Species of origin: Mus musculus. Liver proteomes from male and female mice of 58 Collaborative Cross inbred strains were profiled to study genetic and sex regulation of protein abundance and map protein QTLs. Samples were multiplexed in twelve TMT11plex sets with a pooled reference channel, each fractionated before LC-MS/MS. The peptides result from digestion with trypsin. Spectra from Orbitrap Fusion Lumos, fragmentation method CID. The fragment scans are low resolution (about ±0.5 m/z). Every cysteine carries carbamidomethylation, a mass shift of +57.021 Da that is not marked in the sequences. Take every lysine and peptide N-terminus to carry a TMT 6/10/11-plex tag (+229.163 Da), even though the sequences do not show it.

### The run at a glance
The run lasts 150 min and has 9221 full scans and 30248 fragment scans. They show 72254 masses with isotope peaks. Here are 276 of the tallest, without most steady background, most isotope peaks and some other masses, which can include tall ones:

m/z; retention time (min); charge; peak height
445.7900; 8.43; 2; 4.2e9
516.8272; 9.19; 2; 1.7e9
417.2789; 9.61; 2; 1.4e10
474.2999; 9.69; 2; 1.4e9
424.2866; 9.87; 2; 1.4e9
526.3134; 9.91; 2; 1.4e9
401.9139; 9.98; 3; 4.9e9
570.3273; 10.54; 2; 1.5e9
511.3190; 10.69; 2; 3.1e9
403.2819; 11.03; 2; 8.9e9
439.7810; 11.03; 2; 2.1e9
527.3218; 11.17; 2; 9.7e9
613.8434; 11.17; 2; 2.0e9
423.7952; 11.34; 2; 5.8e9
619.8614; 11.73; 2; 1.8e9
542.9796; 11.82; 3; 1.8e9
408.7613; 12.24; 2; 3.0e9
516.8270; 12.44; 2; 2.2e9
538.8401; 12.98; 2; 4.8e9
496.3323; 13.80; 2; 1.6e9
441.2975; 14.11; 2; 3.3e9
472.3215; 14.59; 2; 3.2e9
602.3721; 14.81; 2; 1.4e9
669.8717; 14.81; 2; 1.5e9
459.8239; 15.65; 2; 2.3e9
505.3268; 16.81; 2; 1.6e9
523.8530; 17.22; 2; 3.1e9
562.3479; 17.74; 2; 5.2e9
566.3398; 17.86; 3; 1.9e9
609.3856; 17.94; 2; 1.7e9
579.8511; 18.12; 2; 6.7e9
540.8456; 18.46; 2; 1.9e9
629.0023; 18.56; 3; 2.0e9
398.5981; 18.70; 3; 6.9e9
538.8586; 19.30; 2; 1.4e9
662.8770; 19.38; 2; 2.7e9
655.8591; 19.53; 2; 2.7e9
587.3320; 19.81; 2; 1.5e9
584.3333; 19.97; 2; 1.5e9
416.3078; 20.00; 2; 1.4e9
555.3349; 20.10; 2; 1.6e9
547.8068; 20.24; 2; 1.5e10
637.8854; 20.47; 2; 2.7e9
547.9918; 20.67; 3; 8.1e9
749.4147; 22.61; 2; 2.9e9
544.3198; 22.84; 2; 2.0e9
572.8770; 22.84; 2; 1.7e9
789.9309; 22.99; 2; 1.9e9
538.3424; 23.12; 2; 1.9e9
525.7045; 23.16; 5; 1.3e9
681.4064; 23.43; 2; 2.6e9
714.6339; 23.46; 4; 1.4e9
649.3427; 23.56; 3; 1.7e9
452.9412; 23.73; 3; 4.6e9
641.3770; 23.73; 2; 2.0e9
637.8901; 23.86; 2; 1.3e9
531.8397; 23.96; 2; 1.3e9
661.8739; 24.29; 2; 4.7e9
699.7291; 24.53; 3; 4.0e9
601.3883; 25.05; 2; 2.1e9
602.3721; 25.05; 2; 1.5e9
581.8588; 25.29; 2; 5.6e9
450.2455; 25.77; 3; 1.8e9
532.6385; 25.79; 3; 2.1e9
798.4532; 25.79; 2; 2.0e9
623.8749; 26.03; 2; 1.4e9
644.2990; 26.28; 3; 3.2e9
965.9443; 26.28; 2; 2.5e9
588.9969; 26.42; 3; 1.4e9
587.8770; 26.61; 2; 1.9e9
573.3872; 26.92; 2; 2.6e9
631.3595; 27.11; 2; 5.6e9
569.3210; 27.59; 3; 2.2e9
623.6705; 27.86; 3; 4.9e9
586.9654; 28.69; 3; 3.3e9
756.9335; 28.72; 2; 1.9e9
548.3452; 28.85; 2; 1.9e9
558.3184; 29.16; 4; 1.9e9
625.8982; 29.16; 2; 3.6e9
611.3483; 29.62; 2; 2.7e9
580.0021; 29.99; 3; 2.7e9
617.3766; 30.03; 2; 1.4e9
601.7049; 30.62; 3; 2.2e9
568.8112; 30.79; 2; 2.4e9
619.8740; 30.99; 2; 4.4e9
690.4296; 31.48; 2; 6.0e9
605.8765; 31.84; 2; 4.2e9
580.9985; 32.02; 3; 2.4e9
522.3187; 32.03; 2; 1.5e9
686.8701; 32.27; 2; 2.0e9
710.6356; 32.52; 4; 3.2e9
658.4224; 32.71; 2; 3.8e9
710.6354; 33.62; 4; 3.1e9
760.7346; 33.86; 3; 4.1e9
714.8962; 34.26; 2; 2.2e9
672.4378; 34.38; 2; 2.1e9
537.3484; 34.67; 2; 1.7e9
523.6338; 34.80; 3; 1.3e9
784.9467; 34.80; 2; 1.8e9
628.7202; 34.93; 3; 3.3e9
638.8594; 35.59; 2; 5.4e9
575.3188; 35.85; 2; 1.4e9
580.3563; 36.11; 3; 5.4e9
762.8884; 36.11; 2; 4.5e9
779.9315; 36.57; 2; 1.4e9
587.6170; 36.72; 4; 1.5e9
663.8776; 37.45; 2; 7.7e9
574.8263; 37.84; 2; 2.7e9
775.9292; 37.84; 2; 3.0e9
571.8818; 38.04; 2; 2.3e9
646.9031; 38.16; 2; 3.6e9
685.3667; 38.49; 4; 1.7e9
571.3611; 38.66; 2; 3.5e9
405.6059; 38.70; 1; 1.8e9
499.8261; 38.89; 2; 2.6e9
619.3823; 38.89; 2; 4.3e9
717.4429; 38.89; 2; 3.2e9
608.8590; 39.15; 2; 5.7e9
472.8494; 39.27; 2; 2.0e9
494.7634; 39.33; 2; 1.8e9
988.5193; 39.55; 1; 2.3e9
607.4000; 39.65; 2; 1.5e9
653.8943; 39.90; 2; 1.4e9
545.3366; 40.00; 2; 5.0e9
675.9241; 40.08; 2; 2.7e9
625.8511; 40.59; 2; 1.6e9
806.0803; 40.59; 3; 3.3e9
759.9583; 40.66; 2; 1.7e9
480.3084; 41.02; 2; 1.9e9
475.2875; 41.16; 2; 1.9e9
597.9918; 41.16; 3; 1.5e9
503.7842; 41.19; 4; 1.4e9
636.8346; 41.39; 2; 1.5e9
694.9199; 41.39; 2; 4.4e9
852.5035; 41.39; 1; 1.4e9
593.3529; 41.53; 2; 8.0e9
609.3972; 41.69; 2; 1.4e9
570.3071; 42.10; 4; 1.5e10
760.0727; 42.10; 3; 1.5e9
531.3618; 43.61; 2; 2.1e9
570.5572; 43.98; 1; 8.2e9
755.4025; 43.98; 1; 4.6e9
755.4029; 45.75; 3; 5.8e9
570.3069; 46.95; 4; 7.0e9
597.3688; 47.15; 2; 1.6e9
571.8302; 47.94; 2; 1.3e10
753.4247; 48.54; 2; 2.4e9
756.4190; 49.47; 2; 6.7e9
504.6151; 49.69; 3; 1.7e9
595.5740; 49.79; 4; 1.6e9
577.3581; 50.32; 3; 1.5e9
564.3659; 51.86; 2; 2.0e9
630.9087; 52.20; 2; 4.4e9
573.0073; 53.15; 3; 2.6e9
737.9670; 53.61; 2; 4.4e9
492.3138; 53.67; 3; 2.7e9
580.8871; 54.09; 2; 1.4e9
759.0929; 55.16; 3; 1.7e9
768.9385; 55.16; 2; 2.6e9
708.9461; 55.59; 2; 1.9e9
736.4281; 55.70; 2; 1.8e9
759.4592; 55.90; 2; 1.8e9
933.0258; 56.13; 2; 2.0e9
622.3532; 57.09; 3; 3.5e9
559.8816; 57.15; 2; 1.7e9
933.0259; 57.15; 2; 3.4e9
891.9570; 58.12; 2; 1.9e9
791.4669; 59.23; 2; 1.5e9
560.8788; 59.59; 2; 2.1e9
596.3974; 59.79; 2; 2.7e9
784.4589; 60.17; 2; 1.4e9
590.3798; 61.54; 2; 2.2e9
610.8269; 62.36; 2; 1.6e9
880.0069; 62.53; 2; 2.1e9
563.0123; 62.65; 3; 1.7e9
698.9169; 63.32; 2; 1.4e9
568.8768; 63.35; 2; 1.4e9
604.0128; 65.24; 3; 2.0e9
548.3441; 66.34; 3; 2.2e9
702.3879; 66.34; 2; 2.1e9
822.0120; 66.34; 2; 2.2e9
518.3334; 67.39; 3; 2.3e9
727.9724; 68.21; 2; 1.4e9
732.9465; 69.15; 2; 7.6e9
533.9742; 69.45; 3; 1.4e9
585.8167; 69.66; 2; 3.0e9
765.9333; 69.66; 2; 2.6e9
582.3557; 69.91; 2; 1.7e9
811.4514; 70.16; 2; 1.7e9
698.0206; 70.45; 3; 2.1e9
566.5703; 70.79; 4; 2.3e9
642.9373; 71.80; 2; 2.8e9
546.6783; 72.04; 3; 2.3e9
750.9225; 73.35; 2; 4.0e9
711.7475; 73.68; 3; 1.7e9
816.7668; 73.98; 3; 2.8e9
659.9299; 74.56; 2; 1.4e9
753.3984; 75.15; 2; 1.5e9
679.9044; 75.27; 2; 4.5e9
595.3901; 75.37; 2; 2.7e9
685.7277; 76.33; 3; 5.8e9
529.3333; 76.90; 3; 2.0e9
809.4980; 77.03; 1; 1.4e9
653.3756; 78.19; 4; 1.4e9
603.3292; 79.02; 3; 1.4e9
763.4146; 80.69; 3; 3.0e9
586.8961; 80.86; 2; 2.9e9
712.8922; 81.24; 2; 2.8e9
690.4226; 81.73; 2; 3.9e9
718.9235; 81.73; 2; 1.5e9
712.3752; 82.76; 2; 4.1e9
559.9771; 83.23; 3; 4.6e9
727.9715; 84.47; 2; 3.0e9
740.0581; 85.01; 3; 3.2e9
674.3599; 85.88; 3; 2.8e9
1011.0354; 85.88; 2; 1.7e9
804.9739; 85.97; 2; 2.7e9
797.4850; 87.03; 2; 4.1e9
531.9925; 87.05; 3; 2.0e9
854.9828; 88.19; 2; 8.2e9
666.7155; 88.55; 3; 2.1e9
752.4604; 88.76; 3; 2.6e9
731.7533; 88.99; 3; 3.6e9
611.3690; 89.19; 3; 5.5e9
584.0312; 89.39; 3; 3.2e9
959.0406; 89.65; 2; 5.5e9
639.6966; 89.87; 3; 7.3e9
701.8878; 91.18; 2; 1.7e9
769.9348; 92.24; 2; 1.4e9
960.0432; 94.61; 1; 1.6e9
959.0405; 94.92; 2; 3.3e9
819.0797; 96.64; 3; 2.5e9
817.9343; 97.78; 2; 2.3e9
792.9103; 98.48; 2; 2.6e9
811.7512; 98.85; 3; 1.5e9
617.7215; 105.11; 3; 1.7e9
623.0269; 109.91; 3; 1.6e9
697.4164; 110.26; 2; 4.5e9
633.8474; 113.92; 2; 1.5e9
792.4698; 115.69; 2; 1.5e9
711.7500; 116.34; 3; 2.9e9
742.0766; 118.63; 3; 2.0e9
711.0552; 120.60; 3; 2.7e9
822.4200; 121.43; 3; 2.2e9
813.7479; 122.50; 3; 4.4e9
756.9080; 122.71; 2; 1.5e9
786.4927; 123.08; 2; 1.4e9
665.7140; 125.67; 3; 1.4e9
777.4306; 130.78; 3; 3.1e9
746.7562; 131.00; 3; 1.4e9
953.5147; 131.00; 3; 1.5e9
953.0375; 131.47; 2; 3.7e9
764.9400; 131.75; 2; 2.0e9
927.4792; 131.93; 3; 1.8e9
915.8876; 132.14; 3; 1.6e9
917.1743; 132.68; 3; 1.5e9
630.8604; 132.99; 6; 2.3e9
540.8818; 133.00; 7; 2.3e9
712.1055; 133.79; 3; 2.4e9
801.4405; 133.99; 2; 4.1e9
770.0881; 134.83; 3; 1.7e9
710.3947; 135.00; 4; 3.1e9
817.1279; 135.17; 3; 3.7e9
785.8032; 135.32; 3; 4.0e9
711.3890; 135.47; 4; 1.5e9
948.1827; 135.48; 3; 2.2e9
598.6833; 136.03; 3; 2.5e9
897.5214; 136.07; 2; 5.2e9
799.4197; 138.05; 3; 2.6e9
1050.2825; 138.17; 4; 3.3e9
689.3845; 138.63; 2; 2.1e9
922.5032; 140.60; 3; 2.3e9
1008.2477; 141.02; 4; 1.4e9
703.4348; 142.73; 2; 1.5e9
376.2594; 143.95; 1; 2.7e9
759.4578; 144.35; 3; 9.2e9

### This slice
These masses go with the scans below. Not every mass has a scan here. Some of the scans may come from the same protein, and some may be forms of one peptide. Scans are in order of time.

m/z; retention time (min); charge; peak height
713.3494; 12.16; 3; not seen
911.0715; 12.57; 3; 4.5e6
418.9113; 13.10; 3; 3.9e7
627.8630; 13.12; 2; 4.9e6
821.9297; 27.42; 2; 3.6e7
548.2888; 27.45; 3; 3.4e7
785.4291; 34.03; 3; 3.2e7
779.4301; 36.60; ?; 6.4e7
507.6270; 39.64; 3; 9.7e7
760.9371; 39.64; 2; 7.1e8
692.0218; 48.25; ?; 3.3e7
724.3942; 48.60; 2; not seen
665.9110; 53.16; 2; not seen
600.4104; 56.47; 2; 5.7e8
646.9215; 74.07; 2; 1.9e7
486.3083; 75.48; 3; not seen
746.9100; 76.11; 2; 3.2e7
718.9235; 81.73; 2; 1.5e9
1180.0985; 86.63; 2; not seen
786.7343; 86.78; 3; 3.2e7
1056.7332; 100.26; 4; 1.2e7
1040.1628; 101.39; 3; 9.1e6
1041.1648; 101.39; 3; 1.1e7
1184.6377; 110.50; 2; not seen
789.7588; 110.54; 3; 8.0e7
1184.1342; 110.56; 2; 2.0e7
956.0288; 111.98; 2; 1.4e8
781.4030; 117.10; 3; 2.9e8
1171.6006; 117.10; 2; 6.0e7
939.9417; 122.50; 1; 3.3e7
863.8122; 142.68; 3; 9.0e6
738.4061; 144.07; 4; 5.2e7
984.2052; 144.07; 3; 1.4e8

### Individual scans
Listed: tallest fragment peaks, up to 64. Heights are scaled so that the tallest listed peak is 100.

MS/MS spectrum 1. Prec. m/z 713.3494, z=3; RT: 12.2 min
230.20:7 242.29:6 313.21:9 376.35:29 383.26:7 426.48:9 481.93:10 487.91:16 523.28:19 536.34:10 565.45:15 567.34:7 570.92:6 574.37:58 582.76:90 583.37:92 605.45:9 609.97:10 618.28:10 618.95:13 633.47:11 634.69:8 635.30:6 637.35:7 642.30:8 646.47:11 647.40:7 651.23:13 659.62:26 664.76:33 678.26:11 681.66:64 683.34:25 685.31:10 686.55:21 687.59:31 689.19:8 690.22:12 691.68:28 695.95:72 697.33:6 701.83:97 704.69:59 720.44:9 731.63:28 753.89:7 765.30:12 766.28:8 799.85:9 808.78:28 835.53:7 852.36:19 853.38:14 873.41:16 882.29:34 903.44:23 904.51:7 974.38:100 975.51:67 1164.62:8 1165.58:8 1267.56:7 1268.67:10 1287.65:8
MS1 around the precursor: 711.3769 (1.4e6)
Best candidate: NSGGWGDAPSQSNQM(+15.99)K [high, 99%]
Marked peaks: 376.35 -> y(1); 383.26 -> y(4) 2+; 487.91 -> b(8) 2+; 523.28 -> y(2); 536.34 -> b(9) 2+; 570.92 -> b(10)-H2O 2+; 582.76 -> y(8) 2+; 618.28 -> y(9) 2+; 651.23 -> y(3); 678.26 -> b(12)-H2O 2+; 687.59 -> b(12) 2+; 704.69 -> y(11) 2+; 765.30 -> y(4); 808.78 -> b(14) 2+; 835.53 -> y(5)-NH3; 852.36 -> y(5); 853.38 -> y(5) isotope; 882.29 -> b(15) 2+; 903.44 -> b(7); 904.51 -> b(7) isotope; 974.38 -> b(8); 975.51 -> b(8) isotope; 1164.62 -> y(8)

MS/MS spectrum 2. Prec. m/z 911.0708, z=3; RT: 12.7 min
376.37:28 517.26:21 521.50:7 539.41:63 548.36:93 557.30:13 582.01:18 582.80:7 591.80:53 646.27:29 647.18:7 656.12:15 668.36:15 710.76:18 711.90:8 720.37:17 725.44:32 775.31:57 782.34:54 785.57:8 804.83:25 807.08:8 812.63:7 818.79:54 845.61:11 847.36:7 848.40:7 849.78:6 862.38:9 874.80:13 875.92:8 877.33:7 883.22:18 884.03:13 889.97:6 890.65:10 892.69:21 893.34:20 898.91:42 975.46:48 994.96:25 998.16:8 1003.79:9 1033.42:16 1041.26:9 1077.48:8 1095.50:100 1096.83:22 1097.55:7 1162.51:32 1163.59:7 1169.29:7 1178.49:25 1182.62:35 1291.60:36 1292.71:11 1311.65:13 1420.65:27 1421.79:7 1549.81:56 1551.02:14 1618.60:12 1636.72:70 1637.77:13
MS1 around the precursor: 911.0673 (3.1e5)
Best candidate: TEGEEEEEEEESPDTGGEYK [high, 99%]
Marked peaks: 376.37 -> y(1); 517.26 -> b(3); 521.50 -> y(2)-H2O; 539.41 -> y(2); 548.36 -> y(8) 2+; 582.01 -> b(8) 2+; 591.80 -> y(9) 2+; 646.27 -> b(4); 647.18 -> b(4) isotope; 668.36 -> y(3); 710.76 -> b(10) 2+; 725.44 -> y(4); 775.31 -> b(11) 2+ or b(5); 782.34 -> y(5); 785.57 -> y(12) 2+; 818.79 -> b(12) 2+; 849.78 -> y(13) 2+; 975.46 -> b(15) 2+; 994.96 -> b(16)-H2O 2+; 1003.79 -> b(16) 2+; 1033.42 -> b(7); 1077.48 -> y(8)-H2O; 1095.50 -> y(8); 1096.83 -> b(18) 2+; 1162.51 -> b(8); 1163.59 -> b(8) isotope; 1178.49 -> b(19) 2+; 1182.62 -> y(9); 1291.60 -> b(9); 1292.71 -> b(9) isotope; 1311.65 -> y(10); 1420.65 -> b(10); 1421.79 -> b(10) isotope; 1636.72 -> b(12); 1637.77 -> b(12) isotope

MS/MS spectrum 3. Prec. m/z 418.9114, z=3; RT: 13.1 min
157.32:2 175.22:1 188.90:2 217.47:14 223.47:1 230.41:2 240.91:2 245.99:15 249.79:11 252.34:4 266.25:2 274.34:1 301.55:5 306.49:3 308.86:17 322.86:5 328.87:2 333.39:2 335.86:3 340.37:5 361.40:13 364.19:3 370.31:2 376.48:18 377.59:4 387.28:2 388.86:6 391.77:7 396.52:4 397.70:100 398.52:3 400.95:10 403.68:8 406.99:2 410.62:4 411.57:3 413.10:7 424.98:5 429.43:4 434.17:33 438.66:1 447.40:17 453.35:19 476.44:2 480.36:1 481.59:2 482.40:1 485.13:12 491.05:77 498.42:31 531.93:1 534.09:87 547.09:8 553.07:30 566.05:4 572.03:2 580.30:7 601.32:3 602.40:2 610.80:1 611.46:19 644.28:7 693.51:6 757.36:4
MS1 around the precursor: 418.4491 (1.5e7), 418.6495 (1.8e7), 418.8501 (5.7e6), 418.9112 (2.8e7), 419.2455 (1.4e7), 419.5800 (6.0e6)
Best candidate: GM(+15.99)PLLHSVR [high, 99%]
Marked peaks: 249.79 -> y(4) 2+; 306.49 -> y(5) 2+; 322.86 -> b(4) 2+; 361.40 -> y(3); 434.17 -> b(2); 485.13 -> y(8) 2+; 491.05 -> b(7) 2+; 498.42 -> y(4); 611.46 -> y(5)

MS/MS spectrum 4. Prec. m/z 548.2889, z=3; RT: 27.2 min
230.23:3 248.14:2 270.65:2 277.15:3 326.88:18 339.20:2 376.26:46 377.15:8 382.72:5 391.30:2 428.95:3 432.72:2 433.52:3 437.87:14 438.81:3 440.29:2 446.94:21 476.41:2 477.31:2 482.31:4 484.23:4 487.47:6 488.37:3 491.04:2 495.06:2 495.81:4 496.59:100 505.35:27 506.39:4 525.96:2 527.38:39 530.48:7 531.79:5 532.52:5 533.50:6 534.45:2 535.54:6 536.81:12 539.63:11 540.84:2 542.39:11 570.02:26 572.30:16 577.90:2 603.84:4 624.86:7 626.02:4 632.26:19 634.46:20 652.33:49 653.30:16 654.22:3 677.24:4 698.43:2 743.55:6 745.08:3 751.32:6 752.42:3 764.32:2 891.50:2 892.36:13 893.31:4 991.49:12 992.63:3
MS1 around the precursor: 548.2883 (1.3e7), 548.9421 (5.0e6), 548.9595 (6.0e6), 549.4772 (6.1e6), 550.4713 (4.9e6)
Best candidate: SDMNSQVFEK [high, 99%]
Marked peaks: 326.88 -> y(3) 2+; 376.26 -> y(1); 377.15 -> y(1) isotope; 382.72 -> b(5) 2+; 437.87 -> b(6)-H2O 2+; 446.94 -> b(6) 2+; 496.59 -> b(7) 2+; 505.35 -> y(2); 506.39 -> y(2) isotope; 542.39 -> p-H2O 3+; 570.02 -> b(8) 2+; 634.46 -> b(9) 2+; 652.33 -> y(3); 653.30 -> y(3) isotope; 677.24 -> b(4); 764.32 -> b(5); 892.36 -> b(6); 893.31 -> b(6) isotope; 991.49 -> b(7); 992.63 -> b(7) isotope

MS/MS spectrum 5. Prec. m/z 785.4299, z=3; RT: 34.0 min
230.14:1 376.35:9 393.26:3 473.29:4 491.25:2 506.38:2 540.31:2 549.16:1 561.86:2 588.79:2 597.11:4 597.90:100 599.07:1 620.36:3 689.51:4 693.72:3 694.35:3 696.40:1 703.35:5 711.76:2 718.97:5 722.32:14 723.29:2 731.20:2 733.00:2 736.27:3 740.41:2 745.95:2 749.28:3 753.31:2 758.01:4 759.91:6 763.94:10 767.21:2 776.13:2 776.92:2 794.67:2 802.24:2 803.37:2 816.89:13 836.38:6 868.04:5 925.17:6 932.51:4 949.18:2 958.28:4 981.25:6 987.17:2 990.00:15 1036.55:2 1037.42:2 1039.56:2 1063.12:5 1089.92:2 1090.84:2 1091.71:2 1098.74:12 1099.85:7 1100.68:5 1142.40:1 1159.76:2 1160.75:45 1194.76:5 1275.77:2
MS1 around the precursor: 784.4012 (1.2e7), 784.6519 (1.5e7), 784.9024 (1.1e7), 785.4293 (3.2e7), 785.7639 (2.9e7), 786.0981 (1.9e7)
Best candidate: YLTDKDPNLSEEDK [high, 99%]
Marked peaks: 376.35 -> y(1); 393.26 -> b(1); 473.29 -> y(2)-H2O; 491.25 -> y(2); 597.90 -> b(6) 2+; 620.36 -> y(3); 703.35 -> b(8) 2+; 722.32 -> b(4); 723.29 -> b(4) isotope; 749.28 -> y(4); 759.91 -> b(9) 2+; 816.89 -> y(10) 2+; 836.38 -> y(5); 868.04 -> b(11) 2+; 925.17 -> y(12) 2+; 990.00 -> b(13) 2+; 1160.75 -> y(8); 1194.76 -> b(6)

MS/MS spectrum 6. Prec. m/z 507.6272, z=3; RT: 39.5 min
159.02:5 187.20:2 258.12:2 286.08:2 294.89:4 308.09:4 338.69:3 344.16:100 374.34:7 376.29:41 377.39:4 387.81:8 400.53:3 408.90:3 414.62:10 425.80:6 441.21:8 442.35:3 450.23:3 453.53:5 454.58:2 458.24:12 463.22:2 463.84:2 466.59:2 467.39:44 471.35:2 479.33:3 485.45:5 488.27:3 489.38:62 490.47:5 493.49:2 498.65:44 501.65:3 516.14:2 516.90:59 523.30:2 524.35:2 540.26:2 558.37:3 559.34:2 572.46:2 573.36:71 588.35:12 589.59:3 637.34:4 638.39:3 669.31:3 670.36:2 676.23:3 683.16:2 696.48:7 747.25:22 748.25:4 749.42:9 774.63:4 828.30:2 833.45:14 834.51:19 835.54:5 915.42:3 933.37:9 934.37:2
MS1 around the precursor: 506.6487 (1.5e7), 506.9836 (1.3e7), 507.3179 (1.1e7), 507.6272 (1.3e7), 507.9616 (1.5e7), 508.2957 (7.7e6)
Best candidate: SCQAAWVLK [high, 99%]
Marked peaks: 159.02 -> immonium W; 338.69 -> b(4) 2+; 376.29 -> y(1); 377.39 -> y(1) isotope; 387.81 -> y(4) 2+; 458.24 -> b(6)-H2O 2+; 467.39 -> b(6) 2+; 489.38 -> y(2); 490.47 -> y(2) isotope; 516.90 -> b(7) 2+; 573.36 -> b(8) 2+; 588.35 -> y(3); 676.23 -> b(4); 747.25 -> b(5); 748.25 -> b(5) isotope; 915.42 -> b(6)-H2O; 933.37 -> b(6); 934.37 -> b(6) isotope

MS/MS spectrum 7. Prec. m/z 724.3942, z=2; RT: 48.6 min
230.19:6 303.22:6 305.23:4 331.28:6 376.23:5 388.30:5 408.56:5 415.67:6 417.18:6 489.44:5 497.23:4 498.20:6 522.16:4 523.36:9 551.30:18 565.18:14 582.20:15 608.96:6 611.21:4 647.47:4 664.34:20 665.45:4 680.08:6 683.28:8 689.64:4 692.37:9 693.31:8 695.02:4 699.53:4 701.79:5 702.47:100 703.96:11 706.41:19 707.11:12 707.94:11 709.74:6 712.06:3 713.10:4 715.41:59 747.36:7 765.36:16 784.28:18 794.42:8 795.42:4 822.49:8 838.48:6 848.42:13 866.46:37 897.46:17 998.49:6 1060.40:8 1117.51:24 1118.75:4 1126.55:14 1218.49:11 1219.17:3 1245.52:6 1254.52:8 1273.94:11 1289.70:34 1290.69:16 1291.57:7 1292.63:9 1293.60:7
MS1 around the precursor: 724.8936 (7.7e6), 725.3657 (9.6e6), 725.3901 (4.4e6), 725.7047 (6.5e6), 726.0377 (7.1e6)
Best candidate: TGYLTTPYFR [high, 99%]
Marked peaks: 303.22 -> a(1); 331.28 -> b(1); 388.30 -> b(2); 523.36 -> a(3); 551.30 -> b(3); 565.18 -> y(4)-NH3; 582.20 -> y(4); 664.34 -> b(4); 665.45 -> b(4) isotope; 683.28 -> y(5); 715.41 -> p-H2O 2+; 747.36 -> b(5)-H2O; 765.36 -> b(5); 784.28 -> y(6); 838.48 -> a(6); 848.42 -> b(6)-H2O; 866.46 -> b(6); 897.46 -> y(7); 1060.40 -> y(8); 1117.51 -> y(9); 1126.55 -> b(8)

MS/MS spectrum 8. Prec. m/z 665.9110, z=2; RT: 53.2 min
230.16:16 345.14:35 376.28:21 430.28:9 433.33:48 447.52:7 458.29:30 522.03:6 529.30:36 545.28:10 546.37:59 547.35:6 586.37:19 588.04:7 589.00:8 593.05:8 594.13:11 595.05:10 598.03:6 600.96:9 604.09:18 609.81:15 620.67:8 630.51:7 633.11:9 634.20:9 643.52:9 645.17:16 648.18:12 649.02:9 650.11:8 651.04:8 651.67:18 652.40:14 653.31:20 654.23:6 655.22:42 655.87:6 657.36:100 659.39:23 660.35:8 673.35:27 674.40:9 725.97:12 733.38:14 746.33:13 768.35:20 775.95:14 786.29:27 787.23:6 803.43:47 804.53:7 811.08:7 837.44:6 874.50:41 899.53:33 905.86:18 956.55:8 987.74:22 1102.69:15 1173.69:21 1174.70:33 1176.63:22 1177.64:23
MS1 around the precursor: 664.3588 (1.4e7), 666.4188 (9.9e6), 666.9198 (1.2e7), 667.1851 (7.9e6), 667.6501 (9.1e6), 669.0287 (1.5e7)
Best candidate: none found

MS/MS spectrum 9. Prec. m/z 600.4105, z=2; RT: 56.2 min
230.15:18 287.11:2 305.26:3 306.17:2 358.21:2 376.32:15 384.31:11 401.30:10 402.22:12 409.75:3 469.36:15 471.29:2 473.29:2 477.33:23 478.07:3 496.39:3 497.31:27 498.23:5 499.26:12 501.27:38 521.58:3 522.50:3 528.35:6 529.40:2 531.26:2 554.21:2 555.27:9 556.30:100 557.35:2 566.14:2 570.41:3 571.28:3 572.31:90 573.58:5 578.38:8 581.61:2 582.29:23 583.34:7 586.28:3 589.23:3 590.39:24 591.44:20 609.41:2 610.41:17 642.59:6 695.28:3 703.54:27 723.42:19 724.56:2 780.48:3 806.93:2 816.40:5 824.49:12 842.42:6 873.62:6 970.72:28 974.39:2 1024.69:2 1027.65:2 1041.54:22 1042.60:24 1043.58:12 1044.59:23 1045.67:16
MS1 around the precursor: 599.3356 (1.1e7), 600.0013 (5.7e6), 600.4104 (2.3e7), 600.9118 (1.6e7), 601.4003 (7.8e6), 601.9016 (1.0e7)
Best candidate: PGLLLTK [high, 99%]
Marked peaks: 376.32 -> y(1); 384.31 -> b(2); 469.36 -> a(3); 477.33 -> y(2); 497.31 -> b(3); 498.23 -> b(3) isotope; 572.31 -> y(3)-H2O; 590.39 -> y(3); 610.41 -> b(4); 703.54 -> y(4); 723.42 -> b(5); 724.56 -> b(5) isotope; 824.49 -> b(6); 873.62 -> y(6)

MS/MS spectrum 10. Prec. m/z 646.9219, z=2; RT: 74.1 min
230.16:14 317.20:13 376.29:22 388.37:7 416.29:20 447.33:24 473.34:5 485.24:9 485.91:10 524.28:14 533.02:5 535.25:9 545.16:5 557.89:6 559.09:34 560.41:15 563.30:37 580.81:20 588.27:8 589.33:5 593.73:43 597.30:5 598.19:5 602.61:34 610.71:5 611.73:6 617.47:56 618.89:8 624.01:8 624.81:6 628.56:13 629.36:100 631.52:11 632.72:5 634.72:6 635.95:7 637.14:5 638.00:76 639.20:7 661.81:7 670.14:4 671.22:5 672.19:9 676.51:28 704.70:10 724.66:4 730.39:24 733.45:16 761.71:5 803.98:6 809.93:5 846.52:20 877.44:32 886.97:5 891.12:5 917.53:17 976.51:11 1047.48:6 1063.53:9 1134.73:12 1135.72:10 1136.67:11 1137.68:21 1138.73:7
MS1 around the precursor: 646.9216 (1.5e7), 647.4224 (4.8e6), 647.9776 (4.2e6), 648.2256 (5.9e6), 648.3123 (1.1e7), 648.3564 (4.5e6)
Best candidate: SVFLGLAK [high, 99%]
Marked peaks: 317.20 -> b(1); 376.29 -> y(1); 388.37 -> a(2); 416.29 -> b(2); 447.33 -> y(2); 535.25 -> a(3); 560.41 -> y(3); 563.30 -> b(3); 617.47 -> y(4); 638.00 -> p-H2O 2+; 676.51 -> b(4); 730.39 -> y(5); 733.45 -> b(5); 846.52 -> b(6); 877.44 -> y(6); 917.53 -> b(7); 976.51 -> y(7)

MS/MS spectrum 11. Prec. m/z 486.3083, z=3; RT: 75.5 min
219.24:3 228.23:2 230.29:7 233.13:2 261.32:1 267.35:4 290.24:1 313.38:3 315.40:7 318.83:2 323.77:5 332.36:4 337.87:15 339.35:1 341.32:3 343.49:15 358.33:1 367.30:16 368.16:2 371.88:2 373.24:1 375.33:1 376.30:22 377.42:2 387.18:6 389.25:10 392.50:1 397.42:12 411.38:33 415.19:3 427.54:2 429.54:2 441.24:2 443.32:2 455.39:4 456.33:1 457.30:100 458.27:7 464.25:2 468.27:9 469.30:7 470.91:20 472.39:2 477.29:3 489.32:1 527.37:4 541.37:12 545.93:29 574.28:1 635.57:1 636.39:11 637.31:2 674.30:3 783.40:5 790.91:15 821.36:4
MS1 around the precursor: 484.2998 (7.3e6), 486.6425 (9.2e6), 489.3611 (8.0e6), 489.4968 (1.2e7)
Best candidate: HPPLFFLK [high, 99%]
Marked peaks: 318.83 -> y(3) 2+; 337.87 -> b(4) 2+; 367.30 -> b(1); 368.16 -> b(1) isotope; 376.30 -> y(1); 377.42 -> y(1) isotope; 411.38 -> b(5) 2+; 541.37 -> b(7) 2+; 545.93 -> y(7) 2+; 636.39 -> y(3); 637.31 -> y(3) isotope; 674.30 -> b(4); 783.40 -> y(4); 821.36 -> b(5)

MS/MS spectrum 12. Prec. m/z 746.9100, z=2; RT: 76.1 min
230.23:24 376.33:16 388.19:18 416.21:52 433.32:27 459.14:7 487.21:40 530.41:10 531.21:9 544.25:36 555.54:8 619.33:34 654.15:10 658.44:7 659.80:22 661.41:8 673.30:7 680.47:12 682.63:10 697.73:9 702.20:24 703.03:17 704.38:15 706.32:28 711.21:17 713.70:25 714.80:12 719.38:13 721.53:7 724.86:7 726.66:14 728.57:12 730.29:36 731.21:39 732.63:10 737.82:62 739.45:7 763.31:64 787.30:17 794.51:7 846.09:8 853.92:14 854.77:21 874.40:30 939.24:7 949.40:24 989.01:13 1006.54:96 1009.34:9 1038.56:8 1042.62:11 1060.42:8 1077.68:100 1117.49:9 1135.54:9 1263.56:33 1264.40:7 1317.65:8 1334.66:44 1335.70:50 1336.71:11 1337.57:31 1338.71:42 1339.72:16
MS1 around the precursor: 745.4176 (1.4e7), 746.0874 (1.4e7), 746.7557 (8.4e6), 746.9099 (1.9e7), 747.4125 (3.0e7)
Best candidate: WAGWGSWGK [high, 99%]
Marked peaks: 376.33 -> y(1); 388.19 -> a(1); 416.21 -> b(1); 433.32 -> y(2); 459.14 -> a(2); 487.21 -> b(2); 530.41 -> y(8)-H2O 2+; 544.25 -> b(3); 619.33 -> y(3); 706.32 -> y(4); 730.29 -> b(4); 737.82 -> p-H2O 2+; 763.31 -> y(5); 787.30 -> b(5); 874.40 -> b(6); 949.40 -> y(6); 1006.54 -> y(7); 1077.68 -> y(8); 1117.49 -> b(8)

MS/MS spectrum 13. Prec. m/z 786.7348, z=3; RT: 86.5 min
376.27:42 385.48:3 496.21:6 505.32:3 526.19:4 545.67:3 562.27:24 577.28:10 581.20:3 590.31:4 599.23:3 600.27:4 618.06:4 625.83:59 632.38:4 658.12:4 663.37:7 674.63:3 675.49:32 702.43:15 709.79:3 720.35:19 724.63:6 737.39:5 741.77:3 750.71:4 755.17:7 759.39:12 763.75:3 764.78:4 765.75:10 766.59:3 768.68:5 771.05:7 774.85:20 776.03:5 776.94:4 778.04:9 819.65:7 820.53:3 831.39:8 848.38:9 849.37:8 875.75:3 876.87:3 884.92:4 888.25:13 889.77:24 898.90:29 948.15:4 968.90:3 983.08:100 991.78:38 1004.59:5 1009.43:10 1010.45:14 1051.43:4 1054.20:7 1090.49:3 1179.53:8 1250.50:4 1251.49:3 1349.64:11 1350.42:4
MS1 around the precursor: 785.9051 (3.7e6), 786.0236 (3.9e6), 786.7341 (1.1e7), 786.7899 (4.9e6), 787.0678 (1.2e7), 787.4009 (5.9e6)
Best candidate: SLM(+15.99)PDVYQAVCEGTWK [high, 99%]
Marked peaks: 376.27 -> y(1); 505.32 -> y(6) 2+; 562.27 -> y(2); 577.28 -> b(3); 625.83 -> b(9) 2+; 663.37 -> y(3); 675.49 -> b(10) 2+; 702.43 -> y(4)-H2O; 720.35 -> y(4); 831.39 -> y(5)-H2O; 848.38 -> b(13) 2+; 889.77 -> b(14)-H2O 2+; 898.90 -> b(14) 2+; 983.08 -> b(15)-H2O 2+; 991.78 -> b(15) 2+; 1009.43 -> y(6); 1051.43 -> b(7); 1090.49 -> y(7)-H2O; 1250.50 -> b(9); 1251.49 -> b(9) isotope; 1349.64 -> b(10)

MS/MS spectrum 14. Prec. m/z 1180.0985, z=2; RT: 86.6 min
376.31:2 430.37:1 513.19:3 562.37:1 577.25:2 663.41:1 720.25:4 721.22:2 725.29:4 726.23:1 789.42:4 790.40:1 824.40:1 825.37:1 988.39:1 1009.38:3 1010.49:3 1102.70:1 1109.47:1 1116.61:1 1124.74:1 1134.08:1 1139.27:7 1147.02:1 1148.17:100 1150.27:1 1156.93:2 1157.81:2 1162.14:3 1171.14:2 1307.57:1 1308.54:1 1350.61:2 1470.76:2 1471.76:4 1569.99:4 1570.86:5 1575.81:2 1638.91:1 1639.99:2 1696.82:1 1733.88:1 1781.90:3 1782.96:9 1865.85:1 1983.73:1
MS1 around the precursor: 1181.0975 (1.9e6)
Best candidate: SLM(+15.99)PDVYQAVCEGTWK picked at isotope +1 [medium, 80%] / SLM(+15.99)PDVYQ(+0.98)AVCEGTWK [very low, 10%]
Marked peaks under the best match: 376.31 -> y(1); 562.37 -> y(2); 577.25 -> b(3); 663.41 -> y(3); 720.25 -> y(4); 721.22 -> y(4) isotope; 789.42 -> b(5); 790.40 -> b(5) isotope; 1009.38 -> y(6); 1470.76 -> y(10); 1569.99 -> y(11); 1781.90 -> y(13)

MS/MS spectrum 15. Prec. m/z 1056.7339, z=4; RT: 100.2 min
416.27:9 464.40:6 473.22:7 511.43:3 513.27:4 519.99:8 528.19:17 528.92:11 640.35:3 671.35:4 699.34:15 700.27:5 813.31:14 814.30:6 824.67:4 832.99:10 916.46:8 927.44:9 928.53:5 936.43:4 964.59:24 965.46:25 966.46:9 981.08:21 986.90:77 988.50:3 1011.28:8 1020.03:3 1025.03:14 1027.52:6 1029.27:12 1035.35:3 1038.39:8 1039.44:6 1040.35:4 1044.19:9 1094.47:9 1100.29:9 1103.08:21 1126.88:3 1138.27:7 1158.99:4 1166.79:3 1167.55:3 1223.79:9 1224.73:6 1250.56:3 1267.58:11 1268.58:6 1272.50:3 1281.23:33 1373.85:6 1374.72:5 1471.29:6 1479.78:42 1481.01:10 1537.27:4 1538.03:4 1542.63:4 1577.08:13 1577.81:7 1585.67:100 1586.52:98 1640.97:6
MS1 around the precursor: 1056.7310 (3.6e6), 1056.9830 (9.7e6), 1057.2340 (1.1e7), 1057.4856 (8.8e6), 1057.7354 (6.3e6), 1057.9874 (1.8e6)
Best candidate: DAPWNNQPDPNWNNQFEGPWNNQHEPPPWGGAQR [fairly high, 90%]
Marked peaks: 416.27 -> b(2); 513.27 -> b(3); 528.19 -> b(7) 2+; 699.34 -> b(4); 700.27 -> b(4) isotope; 813.31 -> b(5); 814.30 -> b(5) isotope; 832.99 -> b(12) 2+; 927.44 -> b(6); 928.53 -> b(6) isotope; 964.59 -> y(17) 2+; 965.46 -> y(9); 966.46 -> y(9) isotope; 986.90 -> y(25) 3+; 1020.03 -> y(18)-H2O 2+; 1025.03 -> y(26) 3+; 1027.52 -> a(7); 1029.27 -> y(18) 2+; 1038.39 -> b(7)-NH3; 1039.44 -> b(7)-NH3 isotope; 1094.47 -> y(10); 1166.79 -> y(20) 2+; 1223.79 -> y(21) 2+; 1250.56 -> b(9)-NH3; 1267.58 -> b(9); 1268.58 -> b(9) isotope; 1373.85 -> y(23) 2+; 1585.67 -> y(27) 2+

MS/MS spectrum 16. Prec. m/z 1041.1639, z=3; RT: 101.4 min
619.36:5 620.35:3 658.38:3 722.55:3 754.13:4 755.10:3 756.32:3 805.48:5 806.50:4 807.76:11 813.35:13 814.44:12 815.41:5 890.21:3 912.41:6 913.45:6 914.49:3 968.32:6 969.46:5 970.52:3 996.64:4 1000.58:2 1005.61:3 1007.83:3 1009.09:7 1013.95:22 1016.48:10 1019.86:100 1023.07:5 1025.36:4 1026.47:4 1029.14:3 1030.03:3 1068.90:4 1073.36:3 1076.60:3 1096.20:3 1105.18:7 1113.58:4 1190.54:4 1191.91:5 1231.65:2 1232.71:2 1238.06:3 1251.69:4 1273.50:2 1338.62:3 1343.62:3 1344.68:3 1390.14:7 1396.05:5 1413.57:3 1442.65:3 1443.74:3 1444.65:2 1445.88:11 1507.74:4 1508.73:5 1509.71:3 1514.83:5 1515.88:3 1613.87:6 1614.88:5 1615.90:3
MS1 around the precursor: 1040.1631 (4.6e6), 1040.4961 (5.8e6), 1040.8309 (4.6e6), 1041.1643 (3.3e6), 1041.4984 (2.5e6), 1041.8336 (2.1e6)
Best candidate: IWEFYGSTEGNVGLM(+15.99)N(+0.98)YVGHCGAVGR picked at isotope +2 [medium, 75%] / IWEFYGSTEGN(+0.98)VGLM(+15.99)NYVGHCGAVGR picked at isotope +2 [very low, 10%]
Marked peaks under the best match: 619.36 -> y(6); 658.38 -> b(3); 805.48 -> b(4); 813.35 -> y(8); 912.41 -> y(9); 1013.95 -> b(16)-H2O 2+; 1025.36 -> b(6); 1076.60 -> y(21) 2+; 1190.54 -> y(11); 1231.65 -> y(23) 2+; 1507.74 -> y(14); 1508.73 -> y(14) isotope

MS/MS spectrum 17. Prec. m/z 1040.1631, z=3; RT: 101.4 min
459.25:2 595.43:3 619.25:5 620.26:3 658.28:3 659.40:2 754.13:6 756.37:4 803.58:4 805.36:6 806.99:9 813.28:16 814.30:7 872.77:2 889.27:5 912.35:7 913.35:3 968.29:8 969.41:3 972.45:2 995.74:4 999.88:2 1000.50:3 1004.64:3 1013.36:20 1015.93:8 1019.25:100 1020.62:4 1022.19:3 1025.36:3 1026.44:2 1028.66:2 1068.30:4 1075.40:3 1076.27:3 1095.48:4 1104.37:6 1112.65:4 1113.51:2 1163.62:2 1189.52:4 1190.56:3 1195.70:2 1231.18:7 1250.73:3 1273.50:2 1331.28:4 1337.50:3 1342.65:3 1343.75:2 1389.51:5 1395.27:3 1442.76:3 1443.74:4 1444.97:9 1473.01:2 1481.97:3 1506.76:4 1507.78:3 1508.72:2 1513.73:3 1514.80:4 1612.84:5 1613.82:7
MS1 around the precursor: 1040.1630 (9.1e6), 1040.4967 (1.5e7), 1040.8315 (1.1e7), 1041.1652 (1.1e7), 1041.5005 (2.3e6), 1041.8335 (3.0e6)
Best candidate: IWEFYGSTEGNVGLM(+15.99)NYVGHCGAVGR [high, 99%]
Marked peaks: 459.25 -> y(5); 619.25 -> y(6); 620.26 -> y(6) isotope; 658.28 -> b(3); 756.37 -> y(7); 803.58 -> y(15) 2+; 805.36 -> b(4); 806.99 -> b(12) 2+; 813.28 -> y(8); 814.30 -> y(8) isotope; 912.35 -> y(9); 913.35 -> y(9) isotope; 968.29 -> b(5); 969.41 -> b(5) isotope; 1013.36 -> b(16)-H2O 2+; 1025.36 -> b(6); 1026.44 -> b(6) isotope; 1075.40 -> y(10); 1112.65 -> b(7); 1113.51 -> b(7) isotope; 1189.52 -> y(11); 1190.56 -> y(11) isotope; 1231.18 -> y(23) 2+; 1250.73 -> b(20) 2+; 1342.65 -> b(9); 1343.75 -> b(9) isotope; 1506.76 -> y(14); 1507.78 -> y(14) isotope; 1513.73 -> b(11); 1514.80 -> b(11) isotope; 1612.84 -> b(12)

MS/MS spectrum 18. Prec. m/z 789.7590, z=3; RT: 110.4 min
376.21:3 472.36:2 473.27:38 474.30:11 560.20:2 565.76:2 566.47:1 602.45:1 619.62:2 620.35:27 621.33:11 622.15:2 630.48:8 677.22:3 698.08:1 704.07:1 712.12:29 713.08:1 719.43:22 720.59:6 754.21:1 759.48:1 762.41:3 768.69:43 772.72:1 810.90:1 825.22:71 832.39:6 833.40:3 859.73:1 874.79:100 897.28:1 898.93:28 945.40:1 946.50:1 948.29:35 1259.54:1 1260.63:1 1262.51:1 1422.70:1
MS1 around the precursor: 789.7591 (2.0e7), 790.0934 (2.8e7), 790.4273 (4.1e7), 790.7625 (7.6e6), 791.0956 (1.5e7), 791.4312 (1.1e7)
Best candidate: VACPQCNAEYLIVFPK [high, 99%]
Marked peaks: 376.21 -> y(1); 473.27 -> y(2); 474.30 -> y(2) isotope; 619.62 -> y(8) 2+; 620.35 -> y(3); 621.33 -> y(3) isotope; 630.48 -> b(9) 2+; 712.12 -> y(10) 2+ or b(10) 2+; 719.43 -> y(4); 720.59 -> y(4) isotope; 768.69 -> b(11) 2+; 825.22 -> b(12) 2+; 832.39 -> y(5); 833.40 -> y(5) isotope; 874.79 -> b(13) 2+; 945.40 -> b(6); 948.29 -> b(14) 2+; 1259.54 -> b(9)

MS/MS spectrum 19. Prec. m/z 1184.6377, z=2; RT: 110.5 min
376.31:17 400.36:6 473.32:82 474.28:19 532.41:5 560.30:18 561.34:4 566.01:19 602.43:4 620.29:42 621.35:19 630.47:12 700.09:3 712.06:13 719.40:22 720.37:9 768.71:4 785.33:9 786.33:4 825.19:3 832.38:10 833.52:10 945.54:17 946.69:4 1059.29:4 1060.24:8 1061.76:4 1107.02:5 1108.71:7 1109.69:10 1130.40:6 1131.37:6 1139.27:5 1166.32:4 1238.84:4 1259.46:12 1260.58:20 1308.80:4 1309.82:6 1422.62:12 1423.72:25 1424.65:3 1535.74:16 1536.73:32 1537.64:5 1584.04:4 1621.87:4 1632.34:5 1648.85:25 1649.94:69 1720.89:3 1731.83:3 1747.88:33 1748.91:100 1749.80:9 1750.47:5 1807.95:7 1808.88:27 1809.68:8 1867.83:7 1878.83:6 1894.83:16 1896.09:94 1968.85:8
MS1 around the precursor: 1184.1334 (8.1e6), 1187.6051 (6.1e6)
Best candidate: VACPQCNAEYLIVFPK picked at isotope +1 [low, 60%] / VACPQ(+0.98)CNAEYLIVFPK [very low, 25%] / VACPQCN(+0.98)AEYLIVFPK [very low, 15%]
Marked peaks under the best match: 376.31 -> y(1); 400.36 -> b(2); 473.32 -> y(2); 474.28 -> y(2) isotope; 532.41 -> a(3); 560.30 -> b(3); 561.34 -> b(3) isotope; 602.43 -> y(3)-H2O; 620.29 -> y(3); 621.35 -> y(3) isotope; 712.06 -> y(10) 2+; 719.40 -> y(4); 720.37 -> y(4) isotope; 785.33 -> b(5); 786.33 -> b(5) isotope; 832.38 -> y(5); 945.54 -> y(6) or b(6); 1059.29 -> b(7); 1108.71 -> y(7); 1130.40 -> b(8); 1259.46 -> b(9); 1308.80 -> y(9); 1422.62 -> b(10); 1535.74 -> b(11); 1648.85 -> b(12); 1747.88 -> b(13); 1807.95 -> y(13); 1894.83 -> b(14)

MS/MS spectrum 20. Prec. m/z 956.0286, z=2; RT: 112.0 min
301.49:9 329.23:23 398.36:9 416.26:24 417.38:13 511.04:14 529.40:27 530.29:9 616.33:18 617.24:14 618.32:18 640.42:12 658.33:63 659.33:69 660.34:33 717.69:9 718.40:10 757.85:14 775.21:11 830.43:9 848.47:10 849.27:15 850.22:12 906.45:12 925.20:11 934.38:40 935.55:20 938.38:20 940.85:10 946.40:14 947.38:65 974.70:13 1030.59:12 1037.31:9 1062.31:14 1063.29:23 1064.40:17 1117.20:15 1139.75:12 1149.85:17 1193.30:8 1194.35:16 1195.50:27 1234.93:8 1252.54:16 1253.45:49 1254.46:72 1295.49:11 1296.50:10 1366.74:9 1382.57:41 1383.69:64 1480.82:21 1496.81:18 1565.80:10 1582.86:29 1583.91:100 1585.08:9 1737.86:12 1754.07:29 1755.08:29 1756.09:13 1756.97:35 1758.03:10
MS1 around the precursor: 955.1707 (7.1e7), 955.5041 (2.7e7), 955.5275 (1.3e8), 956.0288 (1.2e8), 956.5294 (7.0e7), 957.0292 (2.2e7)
Best candidate: VSISTMTSTDLLSAVR picked at isotope +1 [fairly high, 85%] / something unlisted [very low, 15%]
Marked peaks: 329.23 -> b(1); 398.36 -> b(2)-H2O; 416.26 -> b(2); 529.40 -> b(3); 530.29 -> b(3) isotope; 616.33 -> b(4); 640.42 -> y(6)-H2O; 658.33 -> y(6); 830.43 -> b(6)-H2O; 848.47 -> b(6); 946.40 -> p-H2O 2+; 947.38 -> p-NH3 2+; 1252.54 -> b(10); 1565.80 -> b(13)

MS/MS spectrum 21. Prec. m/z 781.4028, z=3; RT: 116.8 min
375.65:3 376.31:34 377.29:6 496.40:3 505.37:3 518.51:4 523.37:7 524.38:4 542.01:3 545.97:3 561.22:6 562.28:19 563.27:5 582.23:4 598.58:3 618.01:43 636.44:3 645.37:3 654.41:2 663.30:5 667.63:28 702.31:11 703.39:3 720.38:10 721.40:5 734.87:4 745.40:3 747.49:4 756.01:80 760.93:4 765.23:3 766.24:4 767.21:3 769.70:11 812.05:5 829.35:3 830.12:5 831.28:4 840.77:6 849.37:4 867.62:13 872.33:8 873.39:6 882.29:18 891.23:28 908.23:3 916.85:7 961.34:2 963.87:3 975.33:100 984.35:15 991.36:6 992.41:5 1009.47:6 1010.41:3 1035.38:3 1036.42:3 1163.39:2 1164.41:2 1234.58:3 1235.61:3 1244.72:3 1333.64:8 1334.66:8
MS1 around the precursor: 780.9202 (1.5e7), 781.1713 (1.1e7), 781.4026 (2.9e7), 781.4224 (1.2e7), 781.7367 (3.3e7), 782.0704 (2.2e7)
Relative to scan 13, this peptide measures about 16.00 Da lighter. Recurring here: that scan's y(1), y(2), y(3), y(4) and y(6). Moved by the same mass, divided by the ion's charge: that scan's b(3) to 561.22, b(9) to 1234.58, b(9) 2+ to 618.01, b(10) to 1333.64, b(10) 2+ to 667.63.
Best candidate: SLMPDVYQAVCEGTWK [high, 99%]
Marked peaks: 376.31 -> y(1); 377.29 -> y(1) isotope; 561.22 -> b(3); 562.28 -> y(2); 563.27 -> y(2) isotope; 618.01 -> b(9) 2+; 654.41 -> y(9) 2+; 663.30 -> y(3); 667.63 -> b(10) 2+; 702.31 -> y(4)-H2O; 720.38 -> y(4); 721.40 -> y(4) isotope; 745.40 -> a(5); 849.37 -> y(5); 872.33 -> b(6); 873.39 -> b(6) isotope; 891.23 -> b(14) 2+ or y(13) 2+; 975.33 -> b(15)-H2O 2+; 984.35 -> b(15) 2+; 1009.47 -> y(6); 1010.41 -> y(6) isotope; 1234.58 -> b(9); 1235.61 -> b(9) isotope; 1333.64 -> b(10); 1334.66 -> b(10) isotope

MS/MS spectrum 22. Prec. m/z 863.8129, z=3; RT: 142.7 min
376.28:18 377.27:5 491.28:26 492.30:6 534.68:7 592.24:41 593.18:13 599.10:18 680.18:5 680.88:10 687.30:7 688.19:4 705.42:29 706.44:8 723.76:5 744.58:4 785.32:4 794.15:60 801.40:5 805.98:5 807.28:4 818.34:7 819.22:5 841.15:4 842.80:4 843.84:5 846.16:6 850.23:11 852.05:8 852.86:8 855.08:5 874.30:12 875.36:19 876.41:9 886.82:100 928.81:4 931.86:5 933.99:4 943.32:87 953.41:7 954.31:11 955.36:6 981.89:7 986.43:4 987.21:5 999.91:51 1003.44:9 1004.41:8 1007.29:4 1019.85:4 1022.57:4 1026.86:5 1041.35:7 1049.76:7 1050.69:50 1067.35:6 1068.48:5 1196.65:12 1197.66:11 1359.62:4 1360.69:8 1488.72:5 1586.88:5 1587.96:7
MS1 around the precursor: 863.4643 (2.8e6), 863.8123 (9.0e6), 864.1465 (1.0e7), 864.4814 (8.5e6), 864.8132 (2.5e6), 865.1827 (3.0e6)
Best candidate: FIDSYVLEYQVQGLLTDK [high, 99%]
Marked peaks: 376.28 -> y(1); 491.28 -> y(2); 492.30 -> y(2) isotope; 592.24 -> y(3); 593.18 -> y(3) isotope; 599.10 -> b(8) 2+; 687.30 -> y(4)-H2O; 688.19 -> y(4)-H2O isotope; 705.42 -> y(4); 706.44 -> y(4) isotope; 744.58 -> b(10) 2+; 794.15 -> b(11) 2+; 801.40 -> y(5)-NH3; 875.36 -> y(6); 876.41 -> y(6) isotope; 886.82 -> b(13) 2+; 933.99 -> b(14)-H2O 2+; 943.32 -> b(14) 2+; 954.31 -> b(6); 955.36 -> b(6) isotope; 986.43 -> y(7)-NH3; 999.91 -> b(15) 2+; 1003.44 -> y(7); 1050.69 -> y(16) 2+; 1067.35 -> b(7); 1196.65 -> b(8); 1197.66 -> b(8) isotope; 1359.62 -> b(9); 1586.88 -> b(11)

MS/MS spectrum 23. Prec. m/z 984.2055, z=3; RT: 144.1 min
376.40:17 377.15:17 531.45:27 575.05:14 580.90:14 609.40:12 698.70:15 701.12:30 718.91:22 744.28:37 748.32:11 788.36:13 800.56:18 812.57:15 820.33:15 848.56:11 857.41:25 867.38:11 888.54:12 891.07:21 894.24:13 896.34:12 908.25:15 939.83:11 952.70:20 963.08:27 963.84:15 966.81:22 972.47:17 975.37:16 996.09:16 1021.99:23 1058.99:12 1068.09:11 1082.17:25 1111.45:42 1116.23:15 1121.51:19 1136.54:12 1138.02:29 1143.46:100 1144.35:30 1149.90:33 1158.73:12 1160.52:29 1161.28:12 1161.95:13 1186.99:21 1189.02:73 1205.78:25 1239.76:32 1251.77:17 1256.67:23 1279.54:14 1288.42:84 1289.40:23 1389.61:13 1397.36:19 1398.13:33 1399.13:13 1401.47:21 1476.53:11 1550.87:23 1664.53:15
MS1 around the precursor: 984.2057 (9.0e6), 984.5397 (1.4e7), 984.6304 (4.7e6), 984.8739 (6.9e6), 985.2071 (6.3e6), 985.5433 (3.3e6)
Best candidate: MLTPFELVQFDIETAEPLRDK [fairly high, 90%]
Marked peaks: 376.40 -> y(1); 575.05 -> b(3); 701.12 -> y(10) 2+; 857.41 -> y(5); 896.34 -> y(13) 2+; 1143.46 -> b(18)-H2O 2+; 1158.73 -> y(8); 1160.52 -> b(8); 1189.02 -> y(18) 2+; 1288.42 -> b(20) 2+ or b(9); 1550.87 -> b(11)

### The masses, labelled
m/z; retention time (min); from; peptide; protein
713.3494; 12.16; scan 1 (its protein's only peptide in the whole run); NSGGWGDAPSQSNQM(+15.99)K; Tnrc6b (rests on one peptide)
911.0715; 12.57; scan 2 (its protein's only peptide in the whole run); TEGEEEEEEEESPDTGGEYK; Xrcc6 (rests on one peptide)
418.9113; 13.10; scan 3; GM(+15.99)PLLHSVR; Slc27a5
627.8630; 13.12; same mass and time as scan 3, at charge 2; GM(+15.99)PLLHSVR; Slc27a5
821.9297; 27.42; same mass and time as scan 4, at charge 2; SDMNSQVFEK; Mia3
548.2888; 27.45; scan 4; SDMNSQVFEK; Mia3
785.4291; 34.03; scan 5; YLTDKDPNLSEEDK; Mia3
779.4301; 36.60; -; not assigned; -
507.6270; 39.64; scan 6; SCQAAWVLK; Slc27a5
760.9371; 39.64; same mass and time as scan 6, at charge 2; SCQAAWVLK; Slc27a5
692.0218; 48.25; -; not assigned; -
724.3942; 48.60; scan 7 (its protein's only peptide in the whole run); TGYLTTPYFR; Serpina3g (rests on one peptide)
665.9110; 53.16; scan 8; not assigned; -
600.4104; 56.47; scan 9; PGLLLTK; Slc27a5
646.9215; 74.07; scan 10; SVFLGLAK; Slc27a5
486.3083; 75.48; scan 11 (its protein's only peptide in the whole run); HPPLFFLK; Abca8a (rests on one peptide)
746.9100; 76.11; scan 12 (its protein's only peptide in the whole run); WAGWGSWGK; Fam114a1 (rests on one peptide)
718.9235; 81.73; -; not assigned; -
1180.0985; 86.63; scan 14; SLM(+15.99)PDVYQAVCEGTWK picked at isotope +1 (uncertain); a variant or close relative of Slc27a5
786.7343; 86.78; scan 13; SLM(+15.99)PDVYQAVCEGTWK; a variant or close relative of Slc27a5
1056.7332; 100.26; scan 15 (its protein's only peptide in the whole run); DAPWNNQPDPNWNNQFEGPWNNQHEPPPWGGAQR; Cherp (rests on one peptide)
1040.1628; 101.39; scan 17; IWEFYGSTEGNVGLM(+15.99)NYVGHCGAVGR; Slc27a5
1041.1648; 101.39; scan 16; IWEFYGSTEGNVGLM(+15.99)N(+0.98)YVGHCGAVGR picked at isotope +2 (uncertain); Slc27a5
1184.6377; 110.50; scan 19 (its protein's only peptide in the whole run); VACPQCNAEYLIVFPK picked at isotope +1 (uncertain); Marchf5 (rests on one peptide)
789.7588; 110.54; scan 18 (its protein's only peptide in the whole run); VACPQCNAEYLIVFPK; Marchf5 (rests on one peptide)
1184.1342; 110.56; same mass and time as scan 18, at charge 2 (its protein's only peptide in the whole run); VACPQCNAEYLIVFPK; Marchf5 (rests on one peptide)
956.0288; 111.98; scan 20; VSISTMTSTDLLSAVR picked at isotope +1; Ugt2a3
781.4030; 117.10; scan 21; SLMPDVYQAVCEGTWK; a variant or close relative of Slc27a5
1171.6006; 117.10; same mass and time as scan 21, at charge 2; SLMPDVYQAVCEGTWK; a variant or close relative of Slc27a5
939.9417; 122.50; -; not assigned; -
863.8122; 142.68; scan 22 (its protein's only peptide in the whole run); FIDSYVLEYQVQGLLTDK; Ctif (rests on one peptide)
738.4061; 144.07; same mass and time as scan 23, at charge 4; MLTPFELVQFDIETAEPLRDK; Slc27a5
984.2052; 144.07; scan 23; MLTPFELVQFDIETAEPLRDK; Slc27a5

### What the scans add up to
- Scans 3, 6, 9, 10, 13, 14, 16, 17, 21 and 23: 7 peptides of Long-chain fatty acid transport protein 5 (Slc27a5, Q4LDG0) or of its close relatives.
- Scans 4 and 5: 2 peptides of Transport and Golgi organization protein 1 homolog (Mia3, Q8BI84). These scans cover residues 353-366 and 732-741 of its 1930 residues.